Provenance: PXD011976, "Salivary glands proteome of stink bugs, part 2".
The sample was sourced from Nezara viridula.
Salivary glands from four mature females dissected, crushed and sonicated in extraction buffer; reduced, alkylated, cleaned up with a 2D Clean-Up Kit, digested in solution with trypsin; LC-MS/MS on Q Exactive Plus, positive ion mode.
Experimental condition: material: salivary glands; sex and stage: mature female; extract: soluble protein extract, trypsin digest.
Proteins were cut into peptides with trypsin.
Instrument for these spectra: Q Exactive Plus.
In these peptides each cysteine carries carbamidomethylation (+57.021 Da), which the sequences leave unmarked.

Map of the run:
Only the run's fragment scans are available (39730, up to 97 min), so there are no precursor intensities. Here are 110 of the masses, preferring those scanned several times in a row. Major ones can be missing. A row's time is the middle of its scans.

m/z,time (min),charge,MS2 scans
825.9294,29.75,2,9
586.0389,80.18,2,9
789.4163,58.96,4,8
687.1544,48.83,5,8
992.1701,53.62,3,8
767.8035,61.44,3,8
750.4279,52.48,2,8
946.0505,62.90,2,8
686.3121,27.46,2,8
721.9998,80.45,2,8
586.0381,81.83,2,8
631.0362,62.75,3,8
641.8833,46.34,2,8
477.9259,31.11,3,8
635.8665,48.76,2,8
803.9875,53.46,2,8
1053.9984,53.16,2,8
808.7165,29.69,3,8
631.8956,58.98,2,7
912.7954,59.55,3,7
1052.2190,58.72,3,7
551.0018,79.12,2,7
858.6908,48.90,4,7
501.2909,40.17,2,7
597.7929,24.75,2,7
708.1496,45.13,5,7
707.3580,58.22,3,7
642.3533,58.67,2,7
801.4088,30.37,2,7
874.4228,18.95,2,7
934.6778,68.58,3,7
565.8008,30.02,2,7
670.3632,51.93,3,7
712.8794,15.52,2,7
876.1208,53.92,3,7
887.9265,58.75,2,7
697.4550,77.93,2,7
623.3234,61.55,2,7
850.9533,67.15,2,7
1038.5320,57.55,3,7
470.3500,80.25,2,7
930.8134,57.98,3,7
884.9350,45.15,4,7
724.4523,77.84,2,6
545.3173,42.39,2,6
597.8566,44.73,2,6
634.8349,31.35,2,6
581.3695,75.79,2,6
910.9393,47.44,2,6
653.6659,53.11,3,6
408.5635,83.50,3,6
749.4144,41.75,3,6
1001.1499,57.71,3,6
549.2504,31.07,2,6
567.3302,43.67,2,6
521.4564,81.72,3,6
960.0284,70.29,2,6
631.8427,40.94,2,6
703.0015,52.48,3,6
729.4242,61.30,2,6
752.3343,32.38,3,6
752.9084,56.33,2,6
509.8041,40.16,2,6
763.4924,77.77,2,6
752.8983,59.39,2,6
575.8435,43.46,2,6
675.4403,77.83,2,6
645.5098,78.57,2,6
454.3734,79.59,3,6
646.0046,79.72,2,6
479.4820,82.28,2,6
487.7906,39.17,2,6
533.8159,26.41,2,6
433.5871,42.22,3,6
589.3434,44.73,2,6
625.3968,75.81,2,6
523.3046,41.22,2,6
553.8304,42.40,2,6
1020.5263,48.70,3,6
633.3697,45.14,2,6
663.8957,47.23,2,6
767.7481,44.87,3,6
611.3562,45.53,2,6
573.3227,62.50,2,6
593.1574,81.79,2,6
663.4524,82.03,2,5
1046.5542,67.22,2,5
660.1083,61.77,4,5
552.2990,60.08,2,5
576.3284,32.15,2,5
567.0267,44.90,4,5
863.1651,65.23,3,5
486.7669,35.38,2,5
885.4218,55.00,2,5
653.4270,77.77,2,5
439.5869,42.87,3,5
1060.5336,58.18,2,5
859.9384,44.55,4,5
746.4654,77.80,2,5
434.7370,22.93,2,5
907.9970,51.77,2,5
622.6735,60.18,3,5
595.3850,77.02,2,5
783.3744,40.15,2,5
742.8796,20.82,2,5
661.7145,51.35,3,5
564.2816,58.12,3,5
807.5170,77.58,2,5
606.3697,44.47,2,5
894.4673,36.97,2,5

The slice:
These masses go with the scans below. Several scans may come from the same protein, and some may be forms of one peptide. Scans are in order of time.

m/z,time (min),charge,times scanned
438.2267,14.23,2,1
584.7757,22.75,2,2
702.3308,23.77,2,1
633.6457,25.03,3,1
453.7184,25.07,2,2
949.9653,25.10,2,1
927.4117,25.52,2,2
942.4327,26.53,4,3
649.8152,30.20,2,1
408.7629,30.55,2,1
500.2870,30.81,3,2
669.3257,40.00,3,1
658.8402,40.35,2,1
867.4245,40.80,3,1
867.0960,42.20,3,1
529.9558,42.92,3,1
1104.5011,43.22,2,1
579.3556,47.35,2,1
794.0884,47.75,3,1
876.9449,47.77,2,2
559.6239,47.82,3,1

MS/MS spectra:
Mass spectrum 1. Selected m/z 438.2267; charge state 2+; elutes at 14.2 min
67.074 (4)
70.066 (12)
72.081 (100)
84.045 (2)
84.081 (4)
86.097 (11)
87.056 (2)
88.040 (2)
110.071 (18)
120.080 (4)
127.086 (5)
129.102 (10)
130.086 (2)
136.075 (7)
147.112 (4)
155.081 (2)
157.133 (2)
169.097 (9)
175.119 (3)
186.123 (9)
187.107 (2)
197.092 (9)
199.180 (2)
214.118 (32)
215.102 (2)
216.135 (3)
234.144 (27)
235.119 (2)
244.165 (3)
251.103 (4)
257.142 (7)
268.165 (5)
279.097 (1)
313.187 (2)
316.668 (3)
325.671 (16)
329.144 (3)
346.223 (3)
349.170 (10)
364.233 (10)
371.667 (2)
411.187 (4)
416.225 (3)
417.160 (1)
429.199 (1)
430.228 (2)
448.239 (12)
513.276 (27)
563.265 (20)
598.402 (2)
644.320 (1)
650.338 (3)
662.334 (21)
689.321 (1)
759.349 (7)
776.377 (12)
Top candidate: VNVDVDSK, almost certain, 99%
From: Aconitate hydratase, mitochondrial (NEZAVI_LOCUS6072, A0A9P0H5S3)
Assigned peaks: 72.081 (imm(V)); 84.081 (imm(K-NH3)); 87.056 (imm(N)); 88.040 (imm(D)); 129.102 (y1-H2O); 130.086 (y1-NH3); 147.112 (y1); 186.123 (a2); 187.107 (int. VD-CO); 197.092 (b2-NH3); 214.118 (b2); 215.102 (int. VD); 216.135 (y2-H2O); 234.144 (y2); 313.187 (b3); 329.144 (int. NVD); 349.170 (y3); 411.187 (b4-NH3); 417.160 (int. DVDS); 429.199 (int. VDVD); 430.228 (y4-H2O); 448.239 (y4); 563.265 (y5); 644.320 (y6-H2O); 662.334 (y6); 759.349 (y7-NH3); 776.377 (y7)

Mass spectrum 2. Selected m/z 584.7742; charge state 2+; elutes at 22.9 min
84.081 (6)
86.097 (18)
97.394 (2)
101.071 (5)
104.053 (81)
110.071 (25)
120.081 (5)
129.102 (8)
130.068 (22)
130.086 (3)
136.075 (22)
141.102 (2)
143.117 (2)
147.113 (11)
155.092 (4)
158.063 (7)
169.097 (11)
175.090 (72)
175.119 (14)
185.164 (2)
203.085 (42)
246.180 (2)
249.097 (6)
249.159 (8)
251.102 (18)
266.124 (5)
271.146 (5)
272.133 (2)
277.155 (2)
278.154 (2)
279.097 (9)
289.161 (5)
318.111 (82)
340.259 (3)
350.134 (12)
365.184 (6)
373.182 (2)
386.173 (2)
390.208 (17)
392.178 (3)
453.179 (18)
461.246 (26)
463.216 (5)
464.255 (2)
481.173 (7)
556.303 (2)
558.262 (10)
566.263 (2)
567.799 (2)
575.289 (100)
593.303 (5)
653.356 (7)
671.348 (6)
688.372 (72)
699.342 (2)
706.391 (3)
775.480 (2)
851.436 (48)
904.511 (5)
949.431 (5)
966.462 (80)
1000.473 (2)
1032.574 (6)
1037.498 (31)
Top candidate: MADYLNATNR, almost certain, 99%
From: Aconitate hydratase, mitochondrial (NEZAVI_LOCUS6072, A0A9P0H5S3)
Assigned peaks: 86.097 (imm(L/I)); 104.053 (imm(M)); 136.075 (imm(Y)); 175.090 (a2); 175.119 (y1); 203.085 (b2); 249.159 (int. YL-CO); 251.102 (int. DY-CO); 272.133 (y2-NH3); 277.155 (int. YL); 279.097 (int. DY); 289.161 (y2); 318.111 (b3); 350.134 (int. ADY); 373.182 (y3-NH3); 390.208 (y3); 392.178 (int. DYL); 453.179 (a4); 461.246 (y4); 463.216 (int. ADYL); 481.173 (b4); 558.262 (y5-NH3); 575.289 (y5); 671.348 (y6-NH3); 688.372 (y6); 851.436 (y7); 949.431 (y8-NH3); 966.462 (y8); 1037.498 (y9)
Probably co-isolated: HQEVVIVSMK/2 at m/z 585.32, with 147.113 (y1); 266.124 (b2); 278.154 (y2); 365.184 (y3); 464.255 (y4); 593.303 (b5); 706.391 (b6); 904.511 (y8); 1032.574 (y9)

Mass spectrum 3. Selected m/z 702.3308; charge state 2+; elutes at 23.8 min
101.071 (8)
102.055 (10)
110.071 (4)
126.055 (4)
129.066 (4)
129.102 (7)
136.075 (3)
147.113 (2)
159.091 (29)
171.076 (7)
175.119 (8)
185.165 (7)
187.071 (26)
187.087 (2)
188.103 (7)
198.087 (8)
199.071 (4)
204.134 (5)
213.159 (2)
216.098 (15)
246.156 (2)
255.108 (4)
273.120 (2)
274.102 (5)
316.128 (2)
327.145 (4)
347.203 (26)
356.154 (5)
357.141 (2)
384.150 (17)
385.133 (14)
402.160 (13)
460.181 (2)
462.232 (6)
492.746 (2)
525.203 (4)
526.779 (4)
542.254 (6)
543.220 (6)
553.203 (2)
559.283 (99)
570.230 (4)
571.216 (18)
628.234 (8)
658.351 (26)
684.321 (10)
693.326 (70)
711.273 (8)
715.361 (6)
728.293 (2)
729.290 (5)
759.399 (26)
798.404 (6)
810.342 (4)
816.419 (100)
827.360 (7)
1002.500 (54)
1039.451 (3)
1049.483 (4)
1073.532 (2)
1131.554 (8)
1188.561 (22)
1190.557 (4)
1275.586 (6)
Top candidate: QSGEWGTVPDTAR, almost certain, 99%
From: Aconitate hydratase, mitochondrial (NEZAVI_LOCUS6072, A0A9P0H5S3)
Assigned peaks: 101.071 (a1); 102.055 (imm(E)); 159.091 (imm(W)); 175.119 (y1); 187.071 (int. GE); 188.103 (a2); 198.087 (b2-H2O); 199.071 (b2-NH3); 216.098 (b2); 246.156 (y2); 255.108 (b3-H2O); 273.120 (b3); 274.102 (int. SGE); 316.128 (int. EW); 347.203 (y3); 384.150 (b4-H2O); 385.133 (b4-NH3); 402.160 (b4); 460.181 (int. SGEW); 462.232 (y4); 492.746 (y9-H2O²⁺); 542.254 (y5-NH3); 559.283 (y5); 570.230 (b5-H2O); 571.216 (b5-NH3); 628.234 (b6-NH3); 658.351 (y6); 693.326 (parent-H2O²⁺); 728.293 (b7-H2O); 729.290 (b7-NH3); 759.399 (y7); 798.404 (y8-H2O); 816.419 (y8); 827.360 (b8-H2O); 1002.500 (y9); 1039.451 (b10-H2O); 1188.561 (y11); 1275.586 (y12)

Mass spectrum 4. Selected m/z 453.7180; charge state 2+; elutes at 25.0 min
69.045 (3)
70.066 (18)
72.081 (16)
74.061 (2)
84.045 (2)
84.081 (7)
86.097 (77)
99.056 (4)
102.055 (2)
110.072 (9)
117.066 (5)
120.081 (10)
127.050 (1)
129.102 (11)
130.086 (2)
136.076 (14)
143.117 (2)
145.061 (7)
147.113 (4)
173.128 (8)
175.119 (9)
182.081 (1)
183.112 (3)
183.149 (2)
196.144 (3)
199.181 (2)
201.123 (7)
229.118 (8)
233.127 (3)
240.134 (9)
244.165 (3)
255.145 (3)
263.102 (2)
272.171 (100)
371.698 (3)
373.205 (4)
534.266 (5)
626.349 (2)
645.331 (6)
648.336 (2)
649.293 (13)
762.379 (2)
Top candidate: GSLDFDPR, almost certain, 99%
From: Aconitate hydratase, mitochondrial (NEZAVI_LOCUS6072, A0A9P0H5S3)
Assigned peaks: 70.066 (imm(P)); 86.097 (imm(L/I)); 117.066 (a2); 120.081 (imm(F)); 127.050 (b2-H2O); 145.061 (b2); 173.128 (int. SL-CO); 175.119 (y1); 183.112 (int. SL-H2O); 201.123 (int. SL); 229.118 (int. LD); 240.134 (b3-H2O); 255.145 (y2-NH3); 263.102 (int. DF); 272.171 (y2); 534.266 (y4); 649.293 (y5); 762.379 (y6)

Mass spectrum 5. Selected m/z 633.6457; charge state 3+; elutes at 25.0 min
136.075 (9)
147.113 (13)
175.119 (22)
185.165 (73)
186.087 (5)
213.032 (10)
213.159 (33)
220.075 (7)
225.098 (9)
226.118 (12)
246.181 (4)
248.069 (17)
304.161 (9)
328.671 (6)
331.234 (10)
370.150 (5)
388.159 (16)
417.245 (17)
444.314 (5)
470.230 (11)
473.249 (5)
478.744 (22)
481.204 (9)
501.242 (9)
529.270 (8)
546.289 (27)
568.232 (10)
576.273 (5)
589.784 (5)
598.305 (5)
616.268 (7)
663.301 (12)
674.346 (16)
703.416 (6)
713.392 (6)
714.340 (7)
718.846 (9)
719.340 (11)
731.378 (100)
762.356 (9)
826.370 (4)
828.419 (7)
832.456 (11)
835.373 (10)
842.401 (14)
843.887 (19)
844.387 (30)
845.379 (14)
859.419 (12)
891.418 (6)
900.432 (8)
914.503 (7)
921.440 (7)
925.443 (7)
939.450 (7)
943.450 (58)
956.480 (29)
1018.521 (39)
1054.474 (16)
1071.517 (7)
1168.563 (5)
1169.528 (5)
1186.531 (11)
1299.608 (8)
Top candidate: VLYSHLDDPQGQEIER, almost certain, 99%
From: Aconitate hydratase, mitochondrial (NEZAVI_LOCUS6072, A0A9P0H5S3)
Assigned peaks: 136.075 (imm(Y)); 175.119 (y1); 185.165 (a2); 186.087 (int. QG); 213.159 (b2); 225.098 (int. SH); 226.118 (int. PQ); 304.161 (y2); 328.671 (y5-H2O²⁺); 370.150 (int. YSH-H2O); 388.159 (int. YSH); 417.245 (y3); 470.230 (y8-NH3²⁺); 478.744 (y8²⁺); 481.204 (int. HLDD); 501.242 (int. LYSH); 546.289 (y4); 576.273 (b10-NH3²⁺); 674.346 (y5); 713.392 (b6); 714.340 (y6-NH3); 718.846 (y12²⁺); 762.356 (y13²⁺); 828.419 (b7); 835.373 (y14-NH3²⁺); 842.401 (y7-NH3); 843.887 (y14²⁺); 844.387 (y14²⁺ iso1); 859.419 (y7); 891.418 (y15-H2O²⁺); 900.432 (y15²⁺); 925.443 (b8-H2O); 939.450 (y8-NH3); 943.450 (b8); 956.480 (y8); 1054.474 (y9-NH3); 1168.563 (b10); 1186.531 (y10); 1299.608 (y11)
Probably co-isolated: SCGEECVIAIK/2 at m/z 633.30, with 147.113 (y1); 248.069 (b2); 331.234 (y3); 444.314 (y4); 703.416 (y6); 832.456 (y7); 1018.521 (y9)

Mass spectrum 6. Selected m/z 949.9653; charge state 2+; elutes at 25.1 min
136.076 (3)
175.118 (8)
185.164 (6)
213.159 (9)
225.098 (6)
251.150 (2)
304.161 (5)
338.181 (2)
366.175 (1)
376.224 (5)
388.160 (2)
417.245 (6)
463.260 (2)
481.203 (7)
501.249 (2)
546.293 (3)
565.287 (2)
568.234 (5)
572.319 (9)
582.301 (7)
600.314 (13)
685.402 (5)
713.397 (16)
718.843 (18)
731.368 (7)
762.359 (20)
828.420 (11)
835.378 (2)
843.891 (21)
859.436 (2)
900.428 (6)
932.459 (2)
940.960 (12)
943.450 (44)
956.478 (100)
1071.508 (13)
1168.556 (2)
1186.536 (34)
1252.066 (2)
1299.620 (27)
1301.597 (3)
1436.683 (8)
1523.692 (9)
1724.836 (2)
Same neutral mass as scan 5, at another charge and at about the same time. Shared peaks include scan 5's y7, y8, y10, y11, y12²⁺, y13²⁺, y14²⁺ and y15²⁺.
Top candidate: VLYSHLDDPQGQEIER, almost certain, 99%
From: Aconitate hydratase, mitochondrial (NEZAVI_LOCUS6072, A0A9P0H5S3)
Assigned peaks: 136.076 (imm(Y)); 175.118 (y1); 185.164 (a2); 213.159 (b2); 225.098 (int. SH); 251.150 (int. HL); 304.161 (y2); 338.181 (int. SHL); 366.175 (int. HLD); 376.224 (b3); 388.160 (int. YSH); 417.245 (y3); 463.260 (b4); 481.203 (int. HLDD); 501.249 (int. LYSH); 546.293 (y4); 572.319 (a5); 582.301 (b5-H2O); 600.314 (b5); 685.402 (a6); 713.397 (b6); 718.843 (y12²⁺); 731.368 (y6); 762.359 (y13²⁺); 828.420 (b7); 835.378 (y14-NH3²⁺); 843.891 (y14²⁺); 859.436 (y7); 900.428 (y15²⁺); 940.960 (parent-H2O²⁺); 943.450 (b8); 956.478 (y8); 1071.508 (y9); 1168.556 (b10); 1186.536 (y10); 1299.620 (y11); 1436.683 (y12); 1523.692 (y13); 1724.836 (b15)

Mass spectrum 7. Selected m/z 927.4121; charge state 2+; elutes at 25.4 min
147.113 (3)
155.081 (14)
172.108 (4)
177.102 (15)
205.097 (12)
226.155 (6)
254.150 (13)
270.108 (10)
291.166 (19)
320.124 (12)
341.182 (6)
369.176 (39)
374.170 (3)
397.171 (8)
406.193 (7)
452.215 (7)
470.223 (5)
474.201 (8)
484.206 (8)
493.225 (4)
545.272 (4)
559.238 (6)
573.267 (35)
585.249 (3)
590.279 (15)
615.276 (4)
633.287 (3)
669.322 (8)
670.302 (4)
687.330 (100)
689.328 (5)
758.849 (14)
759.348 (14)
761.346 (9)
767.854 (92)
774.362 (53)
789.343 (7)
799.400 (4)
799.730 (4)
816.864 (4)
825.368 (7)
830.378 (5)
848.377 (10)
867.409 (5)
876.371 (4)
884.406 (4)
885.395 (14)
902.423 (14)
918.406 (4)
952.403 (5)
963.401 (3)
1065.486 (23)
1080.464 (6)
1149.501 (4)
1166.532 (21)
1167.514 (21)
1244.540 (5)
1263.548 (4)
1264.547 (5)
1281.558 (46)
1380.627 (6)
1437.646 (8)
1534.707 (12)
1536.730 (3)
Top candidate: GFDPGVDTYQSPPSDGSK, almost certain, 99%
From: Aconitate hydratase, mitochondrial (NEZAVI_LOCUS6072, A0A9P0H5S3)
Assigned peaks: 147.113 (y1); 155.081 (int. PG); 177.102 (a2); 205.097 (b2); 254.150 (int. PGV); 270.108 (int. DPG); 291.166 (y3); 320.124 (b3); 369.176 (int. DPGV); 397.171 (int. PPSD); 406.193 (y4); 470.223 (int. PGVDT); 474.201 (b5); 493.225 (y5); 545.272 (a6); 573.267 (b6); 590.279 (y6); 633.287 (int. PGVDTY); 669.322 (y7-H2O); 670.302 (y7-NH3); 687.330 (y7); 758.849 (y15-H2O²⁺); 759.348 (y15-NH3²⁺); 761.346 (a8); 767.854 (y15²⁺); 774.362 (y8); 789.343 (b8); 825.368 (y16²⁺); 884.406 (y9-H2O); 885.395 (y9-NH3); 902.423 (y9); 918.406 (parent-H2O²⁺); 952.403 (b9); 1065.486 (y10); 1080.464 (b10); 1166.532 (y11); 1263.548 (y12-H2O); 1264.547 (b12); 1281.558 (y12); 1380.627 (y13); 1437.646 (y14); 1534.707 (y15)

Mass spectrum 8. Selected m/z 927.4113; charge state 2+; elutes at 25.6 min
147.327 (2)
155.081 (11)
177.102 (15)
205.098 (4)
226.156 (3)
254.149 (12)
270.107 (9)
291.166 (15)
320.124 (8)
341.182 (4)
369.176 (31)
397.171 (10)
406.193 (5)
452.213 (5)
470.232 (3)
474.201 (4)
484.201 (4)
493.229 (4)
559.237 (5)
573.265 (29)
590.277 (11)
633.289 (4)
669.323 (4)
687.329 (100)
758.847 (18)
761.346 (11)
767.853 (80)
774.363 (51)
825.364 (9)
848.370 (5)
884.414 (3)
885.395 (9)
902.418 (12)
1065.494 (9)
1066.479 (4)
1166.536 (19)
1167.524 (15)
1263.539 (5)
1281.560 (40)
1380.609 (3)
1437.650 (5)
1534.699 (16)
The same precursor as scan 7 and at about the same time. Recurring here: scan 7's y9, y10, y11, y12, y14, y15, y15²⁺ and y16²⁺.
Top candidate: GFDPGVDTYQSPPSDGSK, almost certain, 99%
From: Aconitate hydratase, mitochondrial (NEZAVI_LOCUS6072, A0A9P0H5S3)
Assigned peaks: 155.081 (int. PG); 177.102 (a2); 205.098 (b2); 254.149 (int. PGV); 270.107 (int. DPG); 291.166 (y3); 320.124 (b3); 369.176 (int. DPGV); 397.171 (int. PPSD); 406.193 (y4); 474.201 (b5); 493.229 (y5); 573.265 (b6); 590.277 (y6); 633.289 (int. PGVDTY); 669.323 (y7-H2O); 687.329 (y7); 758.847 (y15-H2O²⁺); 767.853 (y15²⁺); 774.363 (y8); 825.364 (y16²⁺); 884.414 (y9-H2O); 885.395 (y9-NH3); 902.418 (y9); 1065.494 (y10); 1166.536 (y11); 1263.539 (y12-H2O); 1281.560 (y12); 1437.650 (y14); 1534.699 (y15)

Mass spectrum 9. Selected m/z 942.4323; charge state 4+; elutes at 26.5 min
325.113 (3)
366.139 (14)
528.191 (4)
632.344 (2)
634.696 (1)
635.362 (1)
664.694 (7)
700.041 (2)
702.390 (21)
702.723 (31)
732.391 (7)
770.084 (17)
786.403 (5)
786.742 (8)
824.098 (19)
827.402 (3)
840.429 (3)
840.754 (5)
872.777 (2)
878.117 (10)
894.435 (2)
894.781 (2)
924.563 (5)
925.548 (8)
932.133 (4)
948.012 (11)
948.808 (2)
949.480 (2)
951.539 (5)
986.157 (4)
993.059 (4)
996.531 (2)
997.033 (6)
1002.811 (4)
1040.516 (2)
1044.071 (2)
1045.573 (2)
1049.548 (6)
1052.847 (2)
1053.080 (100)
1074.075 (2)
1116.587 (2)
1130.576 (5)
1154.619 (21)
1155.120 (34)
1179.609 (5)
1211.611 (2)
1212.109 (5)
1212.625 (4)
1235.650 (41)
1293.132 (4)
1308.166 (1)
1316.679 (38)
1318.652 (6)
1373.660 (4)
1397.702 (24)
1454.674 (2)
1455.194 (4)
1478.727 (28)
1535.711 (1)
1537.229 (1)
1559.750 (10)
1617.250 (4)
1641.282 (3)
Top candidate: no reliable match

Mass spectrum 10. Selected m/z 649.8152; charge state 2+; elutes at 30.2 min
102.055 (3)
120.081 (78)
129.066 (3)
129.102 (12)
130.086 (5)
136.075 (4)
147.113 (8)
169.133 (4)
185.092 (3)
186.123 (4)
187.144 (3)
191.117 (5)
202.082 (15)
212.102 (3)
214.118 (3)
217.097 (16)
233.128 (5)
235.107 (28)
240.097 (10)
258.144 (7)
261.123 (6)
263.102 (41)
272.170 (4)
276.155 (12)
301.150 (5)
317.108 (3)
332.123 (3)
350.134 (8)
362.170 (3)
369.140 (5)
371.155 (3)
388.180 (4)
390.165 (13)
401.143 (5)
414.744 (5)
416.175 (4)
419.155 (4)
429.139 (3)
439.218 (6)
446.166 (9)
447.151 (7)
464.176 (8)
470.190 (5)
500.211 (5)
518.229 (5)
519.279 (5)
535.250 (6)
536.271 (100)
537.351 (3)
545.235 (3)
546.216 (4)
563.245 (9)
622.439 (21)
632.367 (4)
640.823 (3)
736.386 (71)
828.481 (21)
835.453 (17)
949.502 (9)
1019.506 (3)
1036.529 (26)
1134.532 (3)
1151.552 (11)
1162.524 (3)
Top candidate: FDSNVSLPYEK, almost certain, 99%
From: Aconitate hydratase, mitochondrial (NEZAVI_LOCUS6072, A0A9P0H5S3)
Assigned peaks: 102.055 (imm(E)); 120.081 (imm(F)); 129.102 (y1-H2O); 130.086 (y1-NH3); 136.075 (imm(Y)); 147.113 (y1); 186.123 (int. NV-CO); 202.082 (int. SN); 214.118 (int. NV); 233.128 (int. PY-CO); 235.107 (a2); 258.144 (y2-H2O); 261.123 (int. PY); 263.102 (b2); 276.155 (y2); 301.150 (int. SNV); 317.108 (int. DSN); 332.123 (b3-H2O); 350.134 (b3); 388.180 (int. SNVS); 390.165 (int. PYE); 416.175 (int. DSNV); 439.218 (y3); 446.166 (b4-H2O); 447.151 (b4-NH3); 464.176 (b4); 535.250 (a5); 536.271 (y4); 545.235 (b5-H2O); 546.216 (b5-NH3); 563.245 (b5); 736.386 (y6); 835.453 (y7); 949.502 (y8); 1019.506 (y9-NH3); 1036.529 (y9); 1151.552 (y10)

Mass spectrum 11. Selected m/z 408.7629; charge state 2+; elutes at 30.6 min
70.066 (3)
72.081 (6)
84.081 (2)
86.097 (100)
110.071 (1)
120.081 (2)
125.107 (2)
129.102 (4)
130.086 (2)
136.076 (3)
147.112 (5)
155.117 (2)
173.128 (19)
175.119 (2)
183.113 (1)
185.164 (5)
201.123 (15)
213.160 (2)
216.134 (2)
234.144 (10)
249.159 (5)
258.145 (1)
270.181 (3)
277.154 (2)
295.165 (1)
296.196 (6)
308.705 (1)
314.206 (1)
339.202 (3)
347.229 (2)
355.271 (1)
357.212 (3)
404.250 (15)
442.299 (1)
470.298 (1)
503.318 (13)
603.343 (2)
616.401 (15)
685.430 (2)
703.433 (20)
Top candidate: LSLVGLSK, almost certain, 99%
From: Aconitate hydratase, mitochondrial (NEZAVI_LOCUS6072, A0A9P0H5S3)
Assigned peaks: 72.081 (imm(V)); 84.081 (imm(K-NH3)); 86.097 (imm(L/I)); 129.102 (y1-H2O); 130.086 (y1-NH3); 147.112 (y1); 173.128 (a2); 183.113 (b2-H2O); 185.164 (int. LV-CO); 201.123 (b2); 213.160 (int. LV); 216.134 (y2-H2O); 234.144 (y2); 258.145 (int. GLS); 270.181 (int. LVG); 296.196 (b3-H2O); 308.705 (y6²⁺); 314.206 (b3); 347.229 (y3); 357.212 (int. SLVG); 404.250 (y4); 442.299 (a5); 470.298 (b5); 503.318 (y5); 616.401 (y6); 685.430 (y7-H2O); 703.433 (y7)

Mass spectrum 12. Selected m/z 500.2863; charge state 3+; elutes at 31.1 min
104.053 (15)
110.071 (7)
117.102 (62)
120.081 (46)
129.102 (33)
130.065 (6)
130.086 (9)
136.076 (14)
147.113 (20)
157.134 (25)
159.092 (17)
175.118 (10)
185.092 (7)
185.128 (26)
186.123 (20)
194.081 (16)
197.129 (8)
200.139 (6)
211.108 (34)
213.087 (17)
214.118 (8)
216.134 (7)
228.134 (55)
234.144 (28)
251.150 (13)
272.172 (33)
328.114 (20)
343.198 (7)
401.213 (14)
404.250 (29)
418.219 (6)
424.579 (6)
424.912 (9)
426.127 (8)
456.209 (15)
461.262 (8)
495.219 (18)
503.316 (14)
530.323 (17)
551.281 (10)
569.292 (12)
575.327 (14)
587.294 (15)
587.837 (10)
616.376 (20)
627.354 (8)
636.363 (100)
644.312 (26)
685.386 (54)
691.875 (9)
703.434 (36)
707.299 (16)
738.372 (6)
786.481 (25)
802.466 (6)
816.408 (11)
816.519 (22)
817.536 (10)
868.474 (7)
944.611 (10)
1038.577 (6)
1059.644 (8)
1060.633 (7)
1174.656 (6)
Compared with scan 11, this peptide measures about 682.33 Da heavier. Shared peaks include that scan's y1, y2, y4, y5 and y7.
Top candidate: VQPDDKLSLVGLSK, almost certain, 99%
From: Aconitate hydratase, mitochondrial (NEZAVI_LOCUS6072, A0A9P0H5S3)
Assigned peaks: 129.102 (y1-H2O); 130.086 (y1-NH3); 147.113 (y1); 200.139 (a2); 211.108 (b2-NH3); 216.134 (y2-H2O); 228.134 (b2); 234.144 (y2); 328.114 (int. PDD); 404.250 (y4); 424.579 (y12³⁺); 424.912 (y12³⁺ iso1); 456.209 (int. PDDK); 503.316 (y5); 530.323 (y10²⁺); 569.292 (int. PDDKL); 587.837 (y11²⁺); 627.354 (y12-H2O²⁺); 636.363 (y12²⁺); 691.875 (y13-NH3²⁺); 703.434 (y7); 816.519 (y8); 944.611 (y9); 1059.644 (y10); 1174.656 (y11)

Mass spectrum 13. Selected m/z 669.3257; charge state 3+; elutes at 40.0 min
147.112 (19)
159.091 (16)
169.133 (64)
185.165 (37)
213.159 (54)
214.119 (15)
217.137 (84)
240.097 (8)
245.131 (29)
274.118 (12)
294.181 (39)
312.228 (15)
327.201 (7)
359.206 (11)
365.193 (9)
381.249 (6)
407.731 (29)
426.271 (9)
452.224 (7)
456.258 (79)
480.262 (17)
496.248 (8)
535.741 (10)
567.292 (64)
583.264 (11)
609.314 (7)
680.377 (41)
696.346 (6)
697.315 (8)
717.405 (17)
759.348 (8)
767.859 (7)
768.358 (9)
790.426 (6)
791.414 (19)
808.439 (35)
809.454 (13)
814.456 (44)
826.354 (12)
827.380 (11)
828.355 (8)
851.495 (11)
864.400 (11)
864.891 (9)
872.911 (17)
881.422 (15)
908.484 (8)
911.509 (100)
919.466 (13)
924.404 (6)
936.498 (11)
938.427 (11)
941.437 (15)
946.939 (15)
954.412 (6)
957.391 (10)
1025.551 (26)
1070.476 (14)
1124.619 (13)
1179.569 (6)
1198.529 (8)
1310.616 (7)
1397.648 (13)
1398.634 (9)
Top candidate: IMLNHSMNEQQISWFK, almost certain, 99%
From: Aconitate hydratase, mitochondrial (NEZAVI_LOCUS6072, A0A9P0H5S3)
Assigned peaks: 147.112 (y1); 159.091 (imm(W)); 217.137 (a2); 245.131 (b2); 274.118 (int. SW); 294.181 (y2); 365.193 (int. LNH); 452.224 (int. LNHS); 480.262 (y3); 535.741 (b9²⁺); 567.292 (y4); 609.314 (b5); 680.377 (y5); 696.346 (b6); 759.348 (y12-NH3²⁺); 767.859 (y12²⁺); 768.358 (y12²⁺ iso1); 790.426 (y6-H2O); 791.414 (y6-NH3); 808.439 (y6); 827.380 (b7); 872.911 (y14-NH3²⁺); 881.422 (y14²⁺); 919.466 (y7-NH3); 924.404 (b8-NH3); 936.498 (y7); 938.427 (y15-NH3²⁺); 941.437 (b8); 946.939 (y15²⁺); 1070.476 (b9); 1179.569 (y9); 1198.529 (b10); 1310.616 (y10); 1397.648 (y11)
Probably co-isolated: IVVNPPPFANLR/2 at m/z 668.89, with 213.159 (b2); 312.228 (b3); 426.271 (b4); 717.405 (y6); 814.456 (y7); 911.509 (y8); 1025.551 (y9); 1124.619 (y10)

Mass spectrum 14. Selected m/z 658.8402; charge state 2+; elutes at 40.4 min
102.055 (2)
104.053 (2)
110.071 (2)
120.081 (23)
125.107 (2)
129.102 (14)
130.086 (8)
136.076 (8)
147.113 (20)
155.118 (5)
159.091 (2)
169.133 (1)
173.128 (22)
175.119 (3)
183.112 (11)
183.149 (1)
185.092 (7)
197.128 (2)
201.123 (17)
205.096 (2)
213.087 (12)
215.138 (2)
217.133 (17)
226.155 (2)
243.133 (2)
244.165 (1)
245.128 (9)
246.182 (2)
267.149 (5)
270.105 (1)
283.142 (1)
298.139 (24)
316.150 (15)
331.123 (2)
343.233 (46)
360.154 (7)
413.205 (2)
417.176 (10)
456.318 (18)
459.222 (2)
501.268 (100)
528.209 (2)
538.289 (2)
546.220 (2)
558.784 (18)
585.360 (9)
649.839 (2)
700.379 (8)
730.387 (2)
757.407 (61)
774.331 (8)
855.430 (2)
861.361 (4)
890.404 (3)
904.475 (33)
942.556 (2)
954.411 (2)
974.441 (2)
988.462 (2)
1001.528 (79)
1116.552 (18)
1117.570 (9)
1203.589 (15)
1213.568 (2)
Top candidate: LSDPFGDELPVK, almost certain, 99%
From: Aconitate hydratase, mitochondrial (NEZAVI_LOCUS6072, A0A9P0H5S3)
Assigned peaks: 102.055 (imm(E)); 120.081 (imm(F)); 129.102 (y1-H2O); 130.086 (y1-NH3); 147.113 (y1); 169.133 (int. PV-CO); 173.128 (a2); 183.112 (b2-H2O); 185.092 (int. DP-CO); 197.128 (int. PV); 201.123 (b2); 205.096 (int. FG); 213.087 (int. DP); 215.138 (int. EL-CO); 217.133 (int. PF-CO); 243.133 (int. EL); 245.128 (int. PF); 246.182 (y2); 298.139 (b3-H2O); 316.150 (b3); 343.233 (y3); 360.154 (int. DPF); 413.205 (b4); 417.176 (int. DPFG); 456.318 (y4); 501.268 (y9²⁺); 546.220 (int. PFGDE); 558.784 (y10²⁺); 585.360 (y5); 649.839 (parent-H2O²⁺); 757.407 (y7); 861.361 (b8); 904.475 (y8); 974.441 (b9); 1001.528 (y9); 1116.552 (y10); 1203.589 (y11)

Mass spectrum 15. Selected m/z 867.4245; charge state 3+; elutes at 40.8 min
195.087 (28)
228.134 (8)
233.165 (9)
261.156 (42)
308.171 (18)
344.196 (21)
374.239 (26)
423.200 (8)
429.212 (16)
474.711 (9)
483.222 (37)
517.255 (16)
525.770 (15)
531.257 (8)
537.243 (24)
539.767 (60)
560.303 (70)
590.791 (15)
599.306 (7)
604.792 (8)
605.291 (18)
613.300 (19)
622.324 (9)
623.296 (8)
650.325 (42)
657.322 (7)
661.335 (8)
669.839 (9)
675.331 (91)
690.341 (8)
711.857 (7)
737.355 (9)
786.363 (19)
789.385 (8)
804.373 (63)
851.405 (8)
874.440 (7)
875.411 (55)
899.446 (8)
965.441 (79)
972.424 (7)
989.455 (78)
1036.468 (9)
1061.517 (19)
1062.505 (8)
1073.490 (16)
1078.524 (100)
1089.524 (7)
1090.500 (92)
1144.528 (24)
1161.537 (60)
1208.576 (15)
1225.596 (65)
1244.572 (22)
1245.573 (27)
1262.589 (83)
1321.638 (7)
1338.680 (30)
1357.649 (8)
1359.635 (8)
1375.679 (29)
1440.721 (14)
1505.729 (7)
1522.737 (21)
Top candidate: GHLDNISNNLFLTATNAEN[Deamidated]GELNK, almost certain, 99%
From: Aconitate hydratase, mitochondrial (NEZAVI_LOCUS6072, A0A9P0H5S3)
Assigned peaks: 195.087 (b2); 228.134 (int. NI); 261.156 (y2); 308.171 (b3); 374.239 (y3); 423.200 (b4); 429.212 (int. NISN); 474.711 (b9-NH3²⁺); 483.222 (b9²⁺); 531.257 (b10-NH3²⁺); 537.243 (b5); 539.767 (b10²⁺); 560.303 (y5); 604.792 (b11-NH3²⁺); 613.300 (b11²⁺); 650.325 (b6); 657.322 (y6-H2O); 661.335 (b12-NH3²⁺); 669.839 (b12²⁺); 675.331 (y6); 711.857 (b13-NH3²⁺); 737.355 (b7); 786.363 (y7-H2O); 804.373 (y7); 851.405 (b8); 875.411 (y8); 965.441 (b9); 972.424 (y9-NH3); 989.455 (y9); 1078.524 (b10); 1089.524 (y20²⁺); 1090.500 (y10); 1161.537 (y11); 1208.576 (b11-NH3); 1225.596 (b11); 1244.572 (y12-H2O); 1245.573 (y12-NH3); 1262.589 (y12); 1321.638 (b12-NH3); 1338.680 (b12); 1357.649 (y13-H2O); 1375.679 (y13); 1505.729 (y14-NH3); 1522.737 (y14)

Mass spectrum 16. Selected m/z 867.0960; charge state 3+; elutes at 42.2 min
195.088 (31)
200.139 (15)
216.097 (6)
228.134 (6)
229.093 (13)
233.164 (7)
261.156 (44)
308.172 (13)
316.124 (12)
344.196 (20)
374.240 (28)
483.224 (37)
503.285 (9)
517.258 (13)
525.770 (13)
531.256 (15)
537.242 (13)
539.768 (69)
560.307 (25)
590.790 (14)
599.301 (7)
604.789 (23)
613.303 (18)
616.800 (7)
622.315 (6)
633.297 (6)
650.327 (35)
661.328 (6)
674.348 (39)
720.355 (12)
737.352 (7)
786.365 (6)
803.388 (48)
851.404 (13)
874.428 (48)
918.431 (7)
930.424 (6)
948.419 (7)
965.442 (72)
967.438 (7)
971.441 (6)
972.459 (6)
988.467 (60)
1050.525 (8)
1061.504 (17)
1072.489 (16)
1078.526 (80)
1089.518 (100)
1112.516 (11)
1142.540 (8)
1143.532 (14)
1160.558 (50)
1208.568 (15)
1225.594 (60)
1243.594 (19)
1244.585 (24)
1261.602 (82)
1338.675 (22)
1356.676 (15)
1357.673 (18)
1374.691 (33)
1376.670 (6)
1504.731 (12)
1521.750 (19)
Relative to scan 15, this peptide measures about 0.99 Da lighter. Recurring here: scan 15's b10, b10²⁺, b11, b11²⁺, b12, y2, y3 and y5. Moved by the same mass: scan 15's y6 to 674.348, y7 to 803.388, y8 to 874.428, y9 to 988.467, y10 to 1089.518.
Top candidate: GHLDNISNNLFLTATNAENGELNK, almost certain, 99%
From: Aconitate hydratase, mitochondrial (NEZAVI_LOCUS6072, A0A9P0H5S3)
Assigned peaks: 195.088 (b2); 200.139 (int. NI-CO); 216.097 (int. TN); 228.134 (int. NI); 229.093 (int. NN); 261.156 (y2); 308.172 (b3); 316.124 (int. SNN); 374.240 (y3); 483.224 (b9²⁺); 503.285 (y4); 531.256 (b10-NH3²⁺); 537.242 (b5); 539.768 (b10²⁺); 560.307 (y5); 604.789 (b11-NH3²⁺); 613.303 (b11²⁺); 633.297 (b6-NH3); 650.327 (b6); 661.328 (b12-NH3²⁺); 674.348 (y6); 737.352 (b7); 786.365 (y7-NH3); 803.388 (y7); 851.404 (b8); 874.428 (y8); 948.419 (b9-NH3); 965.442 (b9); 971.441 (y9-NH3); 988.467 (y9); 1061.504 (b10-NH3); 1072.489 (y10-NH3); 1078.526 (b10); 1089.518 (y10); 1142.540 (y11-H2O); 1143.532 (y11-NH3); 1160.558 (y11); 1208.568 (b11-NH3); 1225.594 (b11); 1243.594 (y12-H2O); 1244.585 (y12-NH3); 1261.602 (y12); 1338.675 (b12); 1356.676 (y13-H2O); 1357.673 (y13-NH3); 1374.691 (y13); 1504.731 (y14-NH3); 1521.750 (y14)

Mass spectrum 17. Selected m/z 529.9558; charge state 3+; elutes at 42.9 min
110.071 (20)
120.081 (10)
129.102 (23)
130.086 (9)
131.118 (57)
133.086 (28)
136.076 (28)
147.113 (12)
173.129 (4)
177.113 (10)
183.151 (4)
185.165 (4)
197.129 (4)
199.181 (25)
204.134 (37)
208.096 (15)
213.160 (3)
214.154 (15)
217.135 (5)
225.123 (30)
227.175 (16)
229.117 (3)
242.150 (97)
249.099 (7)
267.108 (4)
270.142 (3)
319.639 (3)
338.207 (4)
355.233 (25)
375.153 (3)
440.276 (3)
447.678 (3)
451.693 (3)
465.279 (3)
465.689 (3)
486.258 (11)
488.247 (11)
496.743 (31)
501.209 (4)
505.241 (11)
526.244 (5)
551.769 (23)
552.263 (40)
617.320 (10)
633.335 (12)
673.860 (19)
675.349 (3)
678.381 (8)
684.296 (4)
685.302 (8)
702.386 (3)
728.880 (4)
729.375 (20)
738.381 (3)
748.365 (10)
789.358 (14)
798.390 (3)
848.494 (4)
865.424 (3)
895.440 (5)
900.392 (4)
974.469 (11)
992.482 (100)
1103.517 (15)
Top candidate: LQILQPFDKWDGK, almost certain, 99%
From: Aconitate hydratase, mitochondrial (NEZAVI_LOCUS6072, A0A9P0H5S3)
Assigned peaks: 120.081 (imm(F)); 129.102 (y1-H2O); 130.086 (y1-NH3); 147.113 (y1); 199.181 (int. IL-CO); 204.134 (y2); 214.154 (a2); 225.123 (b2-NH3); 227.175 (int. IL); 242.150 (b2); 338.207 (b3-NH3); 355.233 (b3); 488.247 (int. PFDK); 496.743 (y8²⁺); 505.241 (y4); 551.769 (y9-H2O²⁺); 552.263 (y9-NH3²⁺); 617.320 (y10²⁺); 633.335 (y5); 673.860 (y11²⁺); 728.880 (y12-H2O²⁺); 729.375 (y12-NH3²⁺); 748.365 (y6); 789.358 (int. PFDKWD); 895.440 (y7); 974.469 (y8-H2O); 992.482 (y8); 1103.517 (y9-NH3)

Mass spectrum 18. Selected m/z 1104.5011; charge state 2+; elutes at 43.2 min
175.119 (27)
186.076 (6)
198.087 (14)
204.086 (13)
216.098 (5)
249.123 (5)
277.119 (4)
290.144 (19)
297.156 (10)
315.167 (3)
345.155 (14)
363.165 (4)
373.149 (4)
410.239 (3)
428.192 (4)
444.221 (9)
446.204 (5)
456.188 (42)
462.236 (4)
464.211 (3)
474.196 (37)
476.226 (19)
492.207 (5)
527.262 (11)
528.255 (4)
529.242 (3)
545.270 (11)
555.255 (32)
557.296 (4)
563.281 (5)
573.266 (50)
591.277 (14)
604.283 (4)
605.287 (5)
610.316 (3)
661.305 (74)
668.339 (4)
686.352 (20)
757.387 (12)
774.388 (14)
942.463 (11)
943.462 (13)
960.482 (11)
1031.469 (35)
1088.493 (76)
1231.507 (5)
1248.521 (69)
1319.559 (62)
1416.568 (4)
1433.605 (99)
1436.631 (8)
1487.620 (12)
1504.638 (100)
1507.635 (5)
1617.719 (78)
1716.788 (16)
Top candidate: EFGGTVLANACGPCIGQWDR, almost certain, 99%
From: Aconitate hydratase, mitochondrial (NEZAVI_LOCUS6072, A0A9P0H5S3)
Assigned peaks: 175.119 (y1); 198.087 (int. GGT-H2O); 216.098 (int. GGT); 249.123 (a2); 277.119 (b2); 290.144 (y2); 315.167 (int. GGTV); 363.165 (int. FGGT); 373.149 (b4-H2O); 428.192 (int. GPCI); 464.211 (a5); 474.196 (b5-H2O); 476.226 (y3); 492.207 (b5); 563.281 (a6); 573.266 (b6-H2O); 591.277 (b6); 604.283 (y4); 661.305 (y5); 686.352 (b7-H2O); 757.387 (b8-H2O); 774.388 (y6); 942.463 (b10-H2O); 960.482 (b10); 1031.469 (y8); 1088.493 (y9); 1231.507 (y10-NH3); 1248.521 (y10); 1319.559 (y11); 1416.568 (y12-NH3); 1433.605 (y12); 1487.620 (y13-NH3); 1504.638 (y13); 1617.719 (y14); 1716.788 (y15)

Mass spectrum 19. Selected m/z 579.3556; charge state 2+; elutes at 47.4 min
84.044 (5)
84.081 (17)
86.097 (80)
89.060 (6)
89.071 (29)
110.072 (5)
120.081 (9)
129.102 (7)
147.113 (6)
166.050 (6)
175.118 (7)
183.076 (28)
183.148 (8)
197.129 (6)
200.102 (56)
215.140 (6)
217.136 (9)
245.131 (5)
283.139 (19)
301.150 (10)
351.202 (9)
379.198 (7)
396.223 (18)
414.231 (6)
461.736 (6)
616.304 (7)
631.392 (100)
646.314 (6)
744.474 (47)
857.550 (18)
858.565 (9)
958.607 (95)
Top candidate: AQTIIPLFVR, almost certain, 99%
From: AB hydrolase-1 domain-containing protein (NEZAVI_LOCUS8619, A0A9P0HC19)
Assigned peaks: 84.044 (imm(Q-NH3)); 86.097 (imm(L/I)); 120.081 (imm(F)); 175.118 (y1); 183.076 (b2-NH3); 197.129 (int. TI-H2O); 200.102 (b2); 215.140 (int. TI); 283.139 (b3-H2O); 301.150 (b3); 396.223 (b4-H2O); 414.231 (b4); 631.392 (y5); 744.474 (y6); 857.550 (y7); 958.607 (y8)

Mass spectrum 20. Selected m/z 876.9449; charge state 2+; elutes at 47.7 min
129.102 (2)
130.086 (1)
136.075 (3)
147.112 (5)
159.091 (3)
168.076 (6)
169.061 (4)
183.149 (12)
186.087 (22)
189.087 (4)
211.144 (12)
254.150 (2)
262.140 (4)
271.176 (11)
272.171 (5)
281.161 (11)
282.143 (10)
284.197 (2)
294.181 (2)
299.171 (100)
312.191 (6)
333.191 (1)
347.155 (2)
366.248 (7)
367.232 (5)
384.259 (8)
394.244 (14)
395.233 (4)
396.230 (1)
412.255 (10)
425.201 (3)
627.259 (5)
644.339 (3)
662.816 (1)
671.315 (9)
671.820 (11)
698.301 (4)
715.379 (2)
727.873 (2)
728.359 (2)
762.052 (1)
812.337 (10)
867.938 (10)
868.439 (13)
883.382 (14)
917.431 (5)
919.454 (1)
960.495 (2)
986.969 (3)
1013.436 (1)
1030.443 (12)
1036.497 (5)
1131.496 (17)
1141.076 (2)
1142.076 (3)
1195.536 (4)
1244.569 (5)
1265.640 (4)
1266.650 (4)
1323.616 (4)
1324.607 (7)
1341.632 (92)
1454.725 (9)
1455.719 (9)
Top candidate: QGLLPLTFANASDYDK, almost certain, 99%
From: Aconitate hydratase, mitochondrial (NEZAVI_LOCUS6072, A0A9P0H5S3)
Assigned peaks: 129.102 (y1-H2O); 130.086 (y1-NH3); 136.075 (imm(Y)); 147.112 (y1); 168.076 (b2-H2O); 169.061 (b2-NH3); 183.149 (int. LP-CO); 186.087 (b2); 211.144 (int. LP); 262.140 (y2); 271.176 (a3); 281.161 (b3-H2O); 282.143 (b3-NH3); 284.197 (int. GLL); 294.181 (int. PLT-H2O); 299.171 (b3); 312.191 (int. PLT); 384.259 (a4); 394.244 (b4-H2O); 395.233 (b4-NH3); 412.255 (b4); 425.201 (y3); 627.259 (y5); 644.339 (int. PLTFAN); 662.816 (y12-NH3²⁺); 671.315 (y12²⁺); 671.820 (y12²⁺ iso1); 698.301 (y6); 727.873 (y13²⁺); 812.337 (y7); 867.938 (parent-H2O²⁺); 868.439 (parent-NH3²⁺); 883.382 (y8); 1013.436 (y9-NH3); 1030.443 (y9); 1131.496 (y10); 1244.569 (y11); 1323.616 (y12-H2O); 1324.607 (y12-NH3); 1341.632 (y12); 1454.725 (y13); 1455.719 (y13 iso1)

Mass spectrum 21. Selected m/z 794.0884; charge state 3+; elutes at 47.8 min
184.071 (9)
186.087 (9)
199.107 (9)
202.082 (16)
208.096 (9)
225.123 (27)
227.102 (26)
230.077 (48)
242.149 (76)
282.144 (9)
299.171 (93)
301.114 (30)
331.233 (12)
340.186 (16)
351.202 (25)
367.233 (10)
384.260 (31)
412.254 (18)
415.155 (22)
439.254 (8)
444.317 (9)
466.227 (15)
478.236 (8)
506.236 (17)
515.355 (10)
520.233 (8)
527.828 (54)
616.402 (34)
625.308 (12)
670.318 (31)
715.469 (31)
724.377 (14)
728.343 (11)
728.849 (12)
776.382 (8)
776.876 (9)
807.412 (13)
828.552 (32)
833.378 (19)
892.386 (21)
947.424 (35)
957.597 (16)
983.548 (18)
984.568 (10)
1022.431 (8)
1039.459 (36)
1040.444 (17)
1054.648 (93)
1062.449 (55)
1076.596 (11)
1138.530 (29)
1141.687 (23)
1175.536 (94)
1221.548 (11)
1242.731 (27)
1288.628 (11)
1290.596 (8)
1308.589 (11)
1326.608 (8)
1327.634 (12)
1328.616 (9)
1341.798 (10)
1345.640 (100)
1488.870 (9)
Top candidate: NDANPATHAFVTSPELVTALAIK, almost certain, 99%
From: Aconitate hydratase, mitochondrial (NEZAVI_LOCUS6072, A0A9P0H5S3)
Assigned peaks: 186.087 (int. AN); 199.107 (int. PE-CO); 202.082 (a2); 227.102 (int. PE); 230.077 (b2); 301.114 (b3); 331.233 (y3); 340.186 (int. PEL); 415.155 (b4); 439.254 (int. PELV); 444.317 (y4); 515.355 (y5); 520.233 (b10²⁺); 527.828 (y10²⁺); 616.402 (y6); 625.308 (int. PATHAF); 715.469 (y7); 828.552 (y8); 892.386 (b9); 957.597 (y9); 983.548 (y19²⁺); 1022.431 (b10-NH3); 1039.459 (b10); 1054.648 (y10); 1138.530 (b11); 1141.687 (y11); 1242.731 (y12); 1308.589 (b13-H2O); 1326.608 (b13); 1341.798 (y13); 1488.870 (y14)

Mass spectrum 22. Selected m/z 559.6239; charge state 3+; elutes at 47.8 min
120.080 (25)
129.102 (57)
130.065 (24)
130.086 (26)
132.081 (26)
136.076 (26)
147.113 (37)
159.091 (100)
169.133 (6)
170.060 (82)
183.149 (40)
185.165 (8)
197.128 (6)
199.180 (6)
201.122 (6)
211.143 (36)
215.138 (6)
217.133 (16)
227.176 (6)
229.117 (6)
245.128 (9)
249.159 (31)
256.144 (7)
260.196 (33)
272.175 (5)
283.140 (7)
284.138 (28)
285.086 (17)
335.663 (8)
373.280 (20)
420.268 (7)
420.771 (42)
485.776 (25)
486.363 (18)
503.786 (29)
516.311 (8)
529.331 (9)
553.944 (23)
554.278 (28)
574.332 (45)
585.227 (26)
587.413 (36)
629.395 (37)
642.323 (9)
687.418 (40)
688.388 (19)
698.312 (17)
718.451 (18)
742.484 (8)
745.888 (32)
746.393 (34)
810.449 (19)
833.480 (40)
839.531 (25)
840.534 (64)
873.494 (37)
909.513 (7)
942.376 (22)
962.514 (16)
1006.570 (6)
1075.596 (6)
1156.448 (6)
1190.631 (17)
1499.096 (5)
Top candidate: WDGKDLEDMTILIK, almost certain, 99%
From: Aconitate hydratase, mitochondrial (NEZAVI_LOCUS6072, A0A9P0H5S3)
Assigned peaks: 129.102 (y1-H2O); 130.086 (y1-NH3); 147.113 (y1); 159.091 (imm(W)); 260.196 (y2); 373.280 (y3); 486.363 (y4); 553.944 (parent-NH3³⁺); 554.278 (parent-NH3³⁺ iso1); 585.227 (b5-NH3); 587.413 (y5); 698.312 (b6-NH3); 718.451 (y6); 745.888 (y13²⁺); 746.393 (y13²⁺ iso1); 833.480 (y7); 942.376 (b8-NH3); 962.514 (y8); 1075.596 (y9); 1190.631 (y10)
Probably co-isolated: LYPILVELR/2 at m/z 558.34, with 516.311 (y4); 629.395 (y5); 742.484 (y6); 839.531 (y7)

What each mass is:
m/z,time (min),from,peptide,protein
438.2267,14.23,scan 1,VNVDVDSK,"Aconitate hydratase, mitochondrial (A0A9P0H5S3)"
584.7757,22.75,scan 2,MADYLNATNR,"Aconitate hydratase, mitochondrial (A0A9P0H5S3)"
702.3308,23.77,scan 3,QSGEWGTVPDTAR,"Aconitate hydratase, mitochondrial (A0A9P0H5S3)"
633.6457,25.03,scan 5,VLYSHLDDPQGQEIER,"Aconitate hydratase, mitochondrial (A0A9P0H5S3)"
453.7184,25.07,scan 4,GSLDFDPR,"Aconitate hydratase, mitochondrial (A0A9P0H5S3)"
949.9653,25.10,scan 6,VLYSHLDDPQGQEIER,"Aconitate hydratase, mitochondrial (A0A9P0H5S3)"
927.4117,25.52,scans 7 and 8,GFDPGVDTYQSPPSDGSK,"Aconitate hydratase, mitochondrial (A0A9P0H5S3)"
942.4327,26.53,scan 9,unlabelled,-
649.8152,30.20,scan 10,FDSNVSLPYEK,"Aconitate hydratase, mitochondrial (A0A9P0H5S3)"
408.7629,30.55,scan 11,LSLVGLSK,"Aconitate hydratase, mitochondrial (A0A9P0H5S3)"
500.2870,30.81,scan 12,VQPDDKLSLVGLSK,"Aconitate hydratase, mitochondrial (A0A9P0H5S3)"
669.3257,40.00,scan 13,IMLNHSMNEQQISWFK,"Aconitate hydratase, mitochondrial (A0A9P0H5S3)"
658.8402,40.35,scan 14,LSDPFGDELPVK,"Aconitate hydratase, mitochondrial (A0A9P0H5S3)"
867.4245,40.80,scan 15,GHLDNISNNLFLTATNAEN[Deamidated]GELNK,"Aconitate hydratase, mitochondrial (A0A9P0H5S3)"
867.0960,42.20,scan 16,GHLDNISNNLFLTATNAENGELNK,"Aconitate hydratase, mitochondrial (A0A9P0H5S3)"
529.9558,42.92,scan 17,LQILQPFDKWDGK,"Aconitate hydratase, mitochondrial (A0A9P0H5S3)"
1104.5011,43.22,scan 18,EFGGTVLANACGPCIGQWDR,"Aconitate hydratase, mitochondrial (A0A9P0H5S3)"
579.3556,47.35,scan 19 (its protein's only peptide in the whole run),AQTIIPLFVR,AB hydrolase-1 domain-containing protein (A0A9P0HC19) (rests on one peptide)
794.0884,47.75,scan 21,NDANPATHAFVTSPELVTALAIK,"Aconitate hydratase, mitochondrial (A0A9P0H5S3)"
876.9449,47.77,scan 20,QGLLPLTFANASDYDK,"Aconitate hydratase, mitochondrial (A0A9P0H5S3)"
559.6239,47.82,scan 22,WDGKDLEDMTILIK,"Aconitate hydratase, mitochondrial (A0A9P0H5S3)"

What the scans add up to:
- Scans 1, 2, 3, 4, 5, 6, 7, 8, 10, 11, 12, 13, 14, 15, 16, 17, 18, 20, 21 and 22: 17 peptides of Aconitate hydratase, mitochondrial (NEZAVI_LOCUS6072, A0A9P0H5S3). These scans cover residues 39-49, 71-86, 305-314, 440-459, 482-512, 526-563, 567-589, 610-633, 638-650, 704-733 and 754-769 of its 784 residues.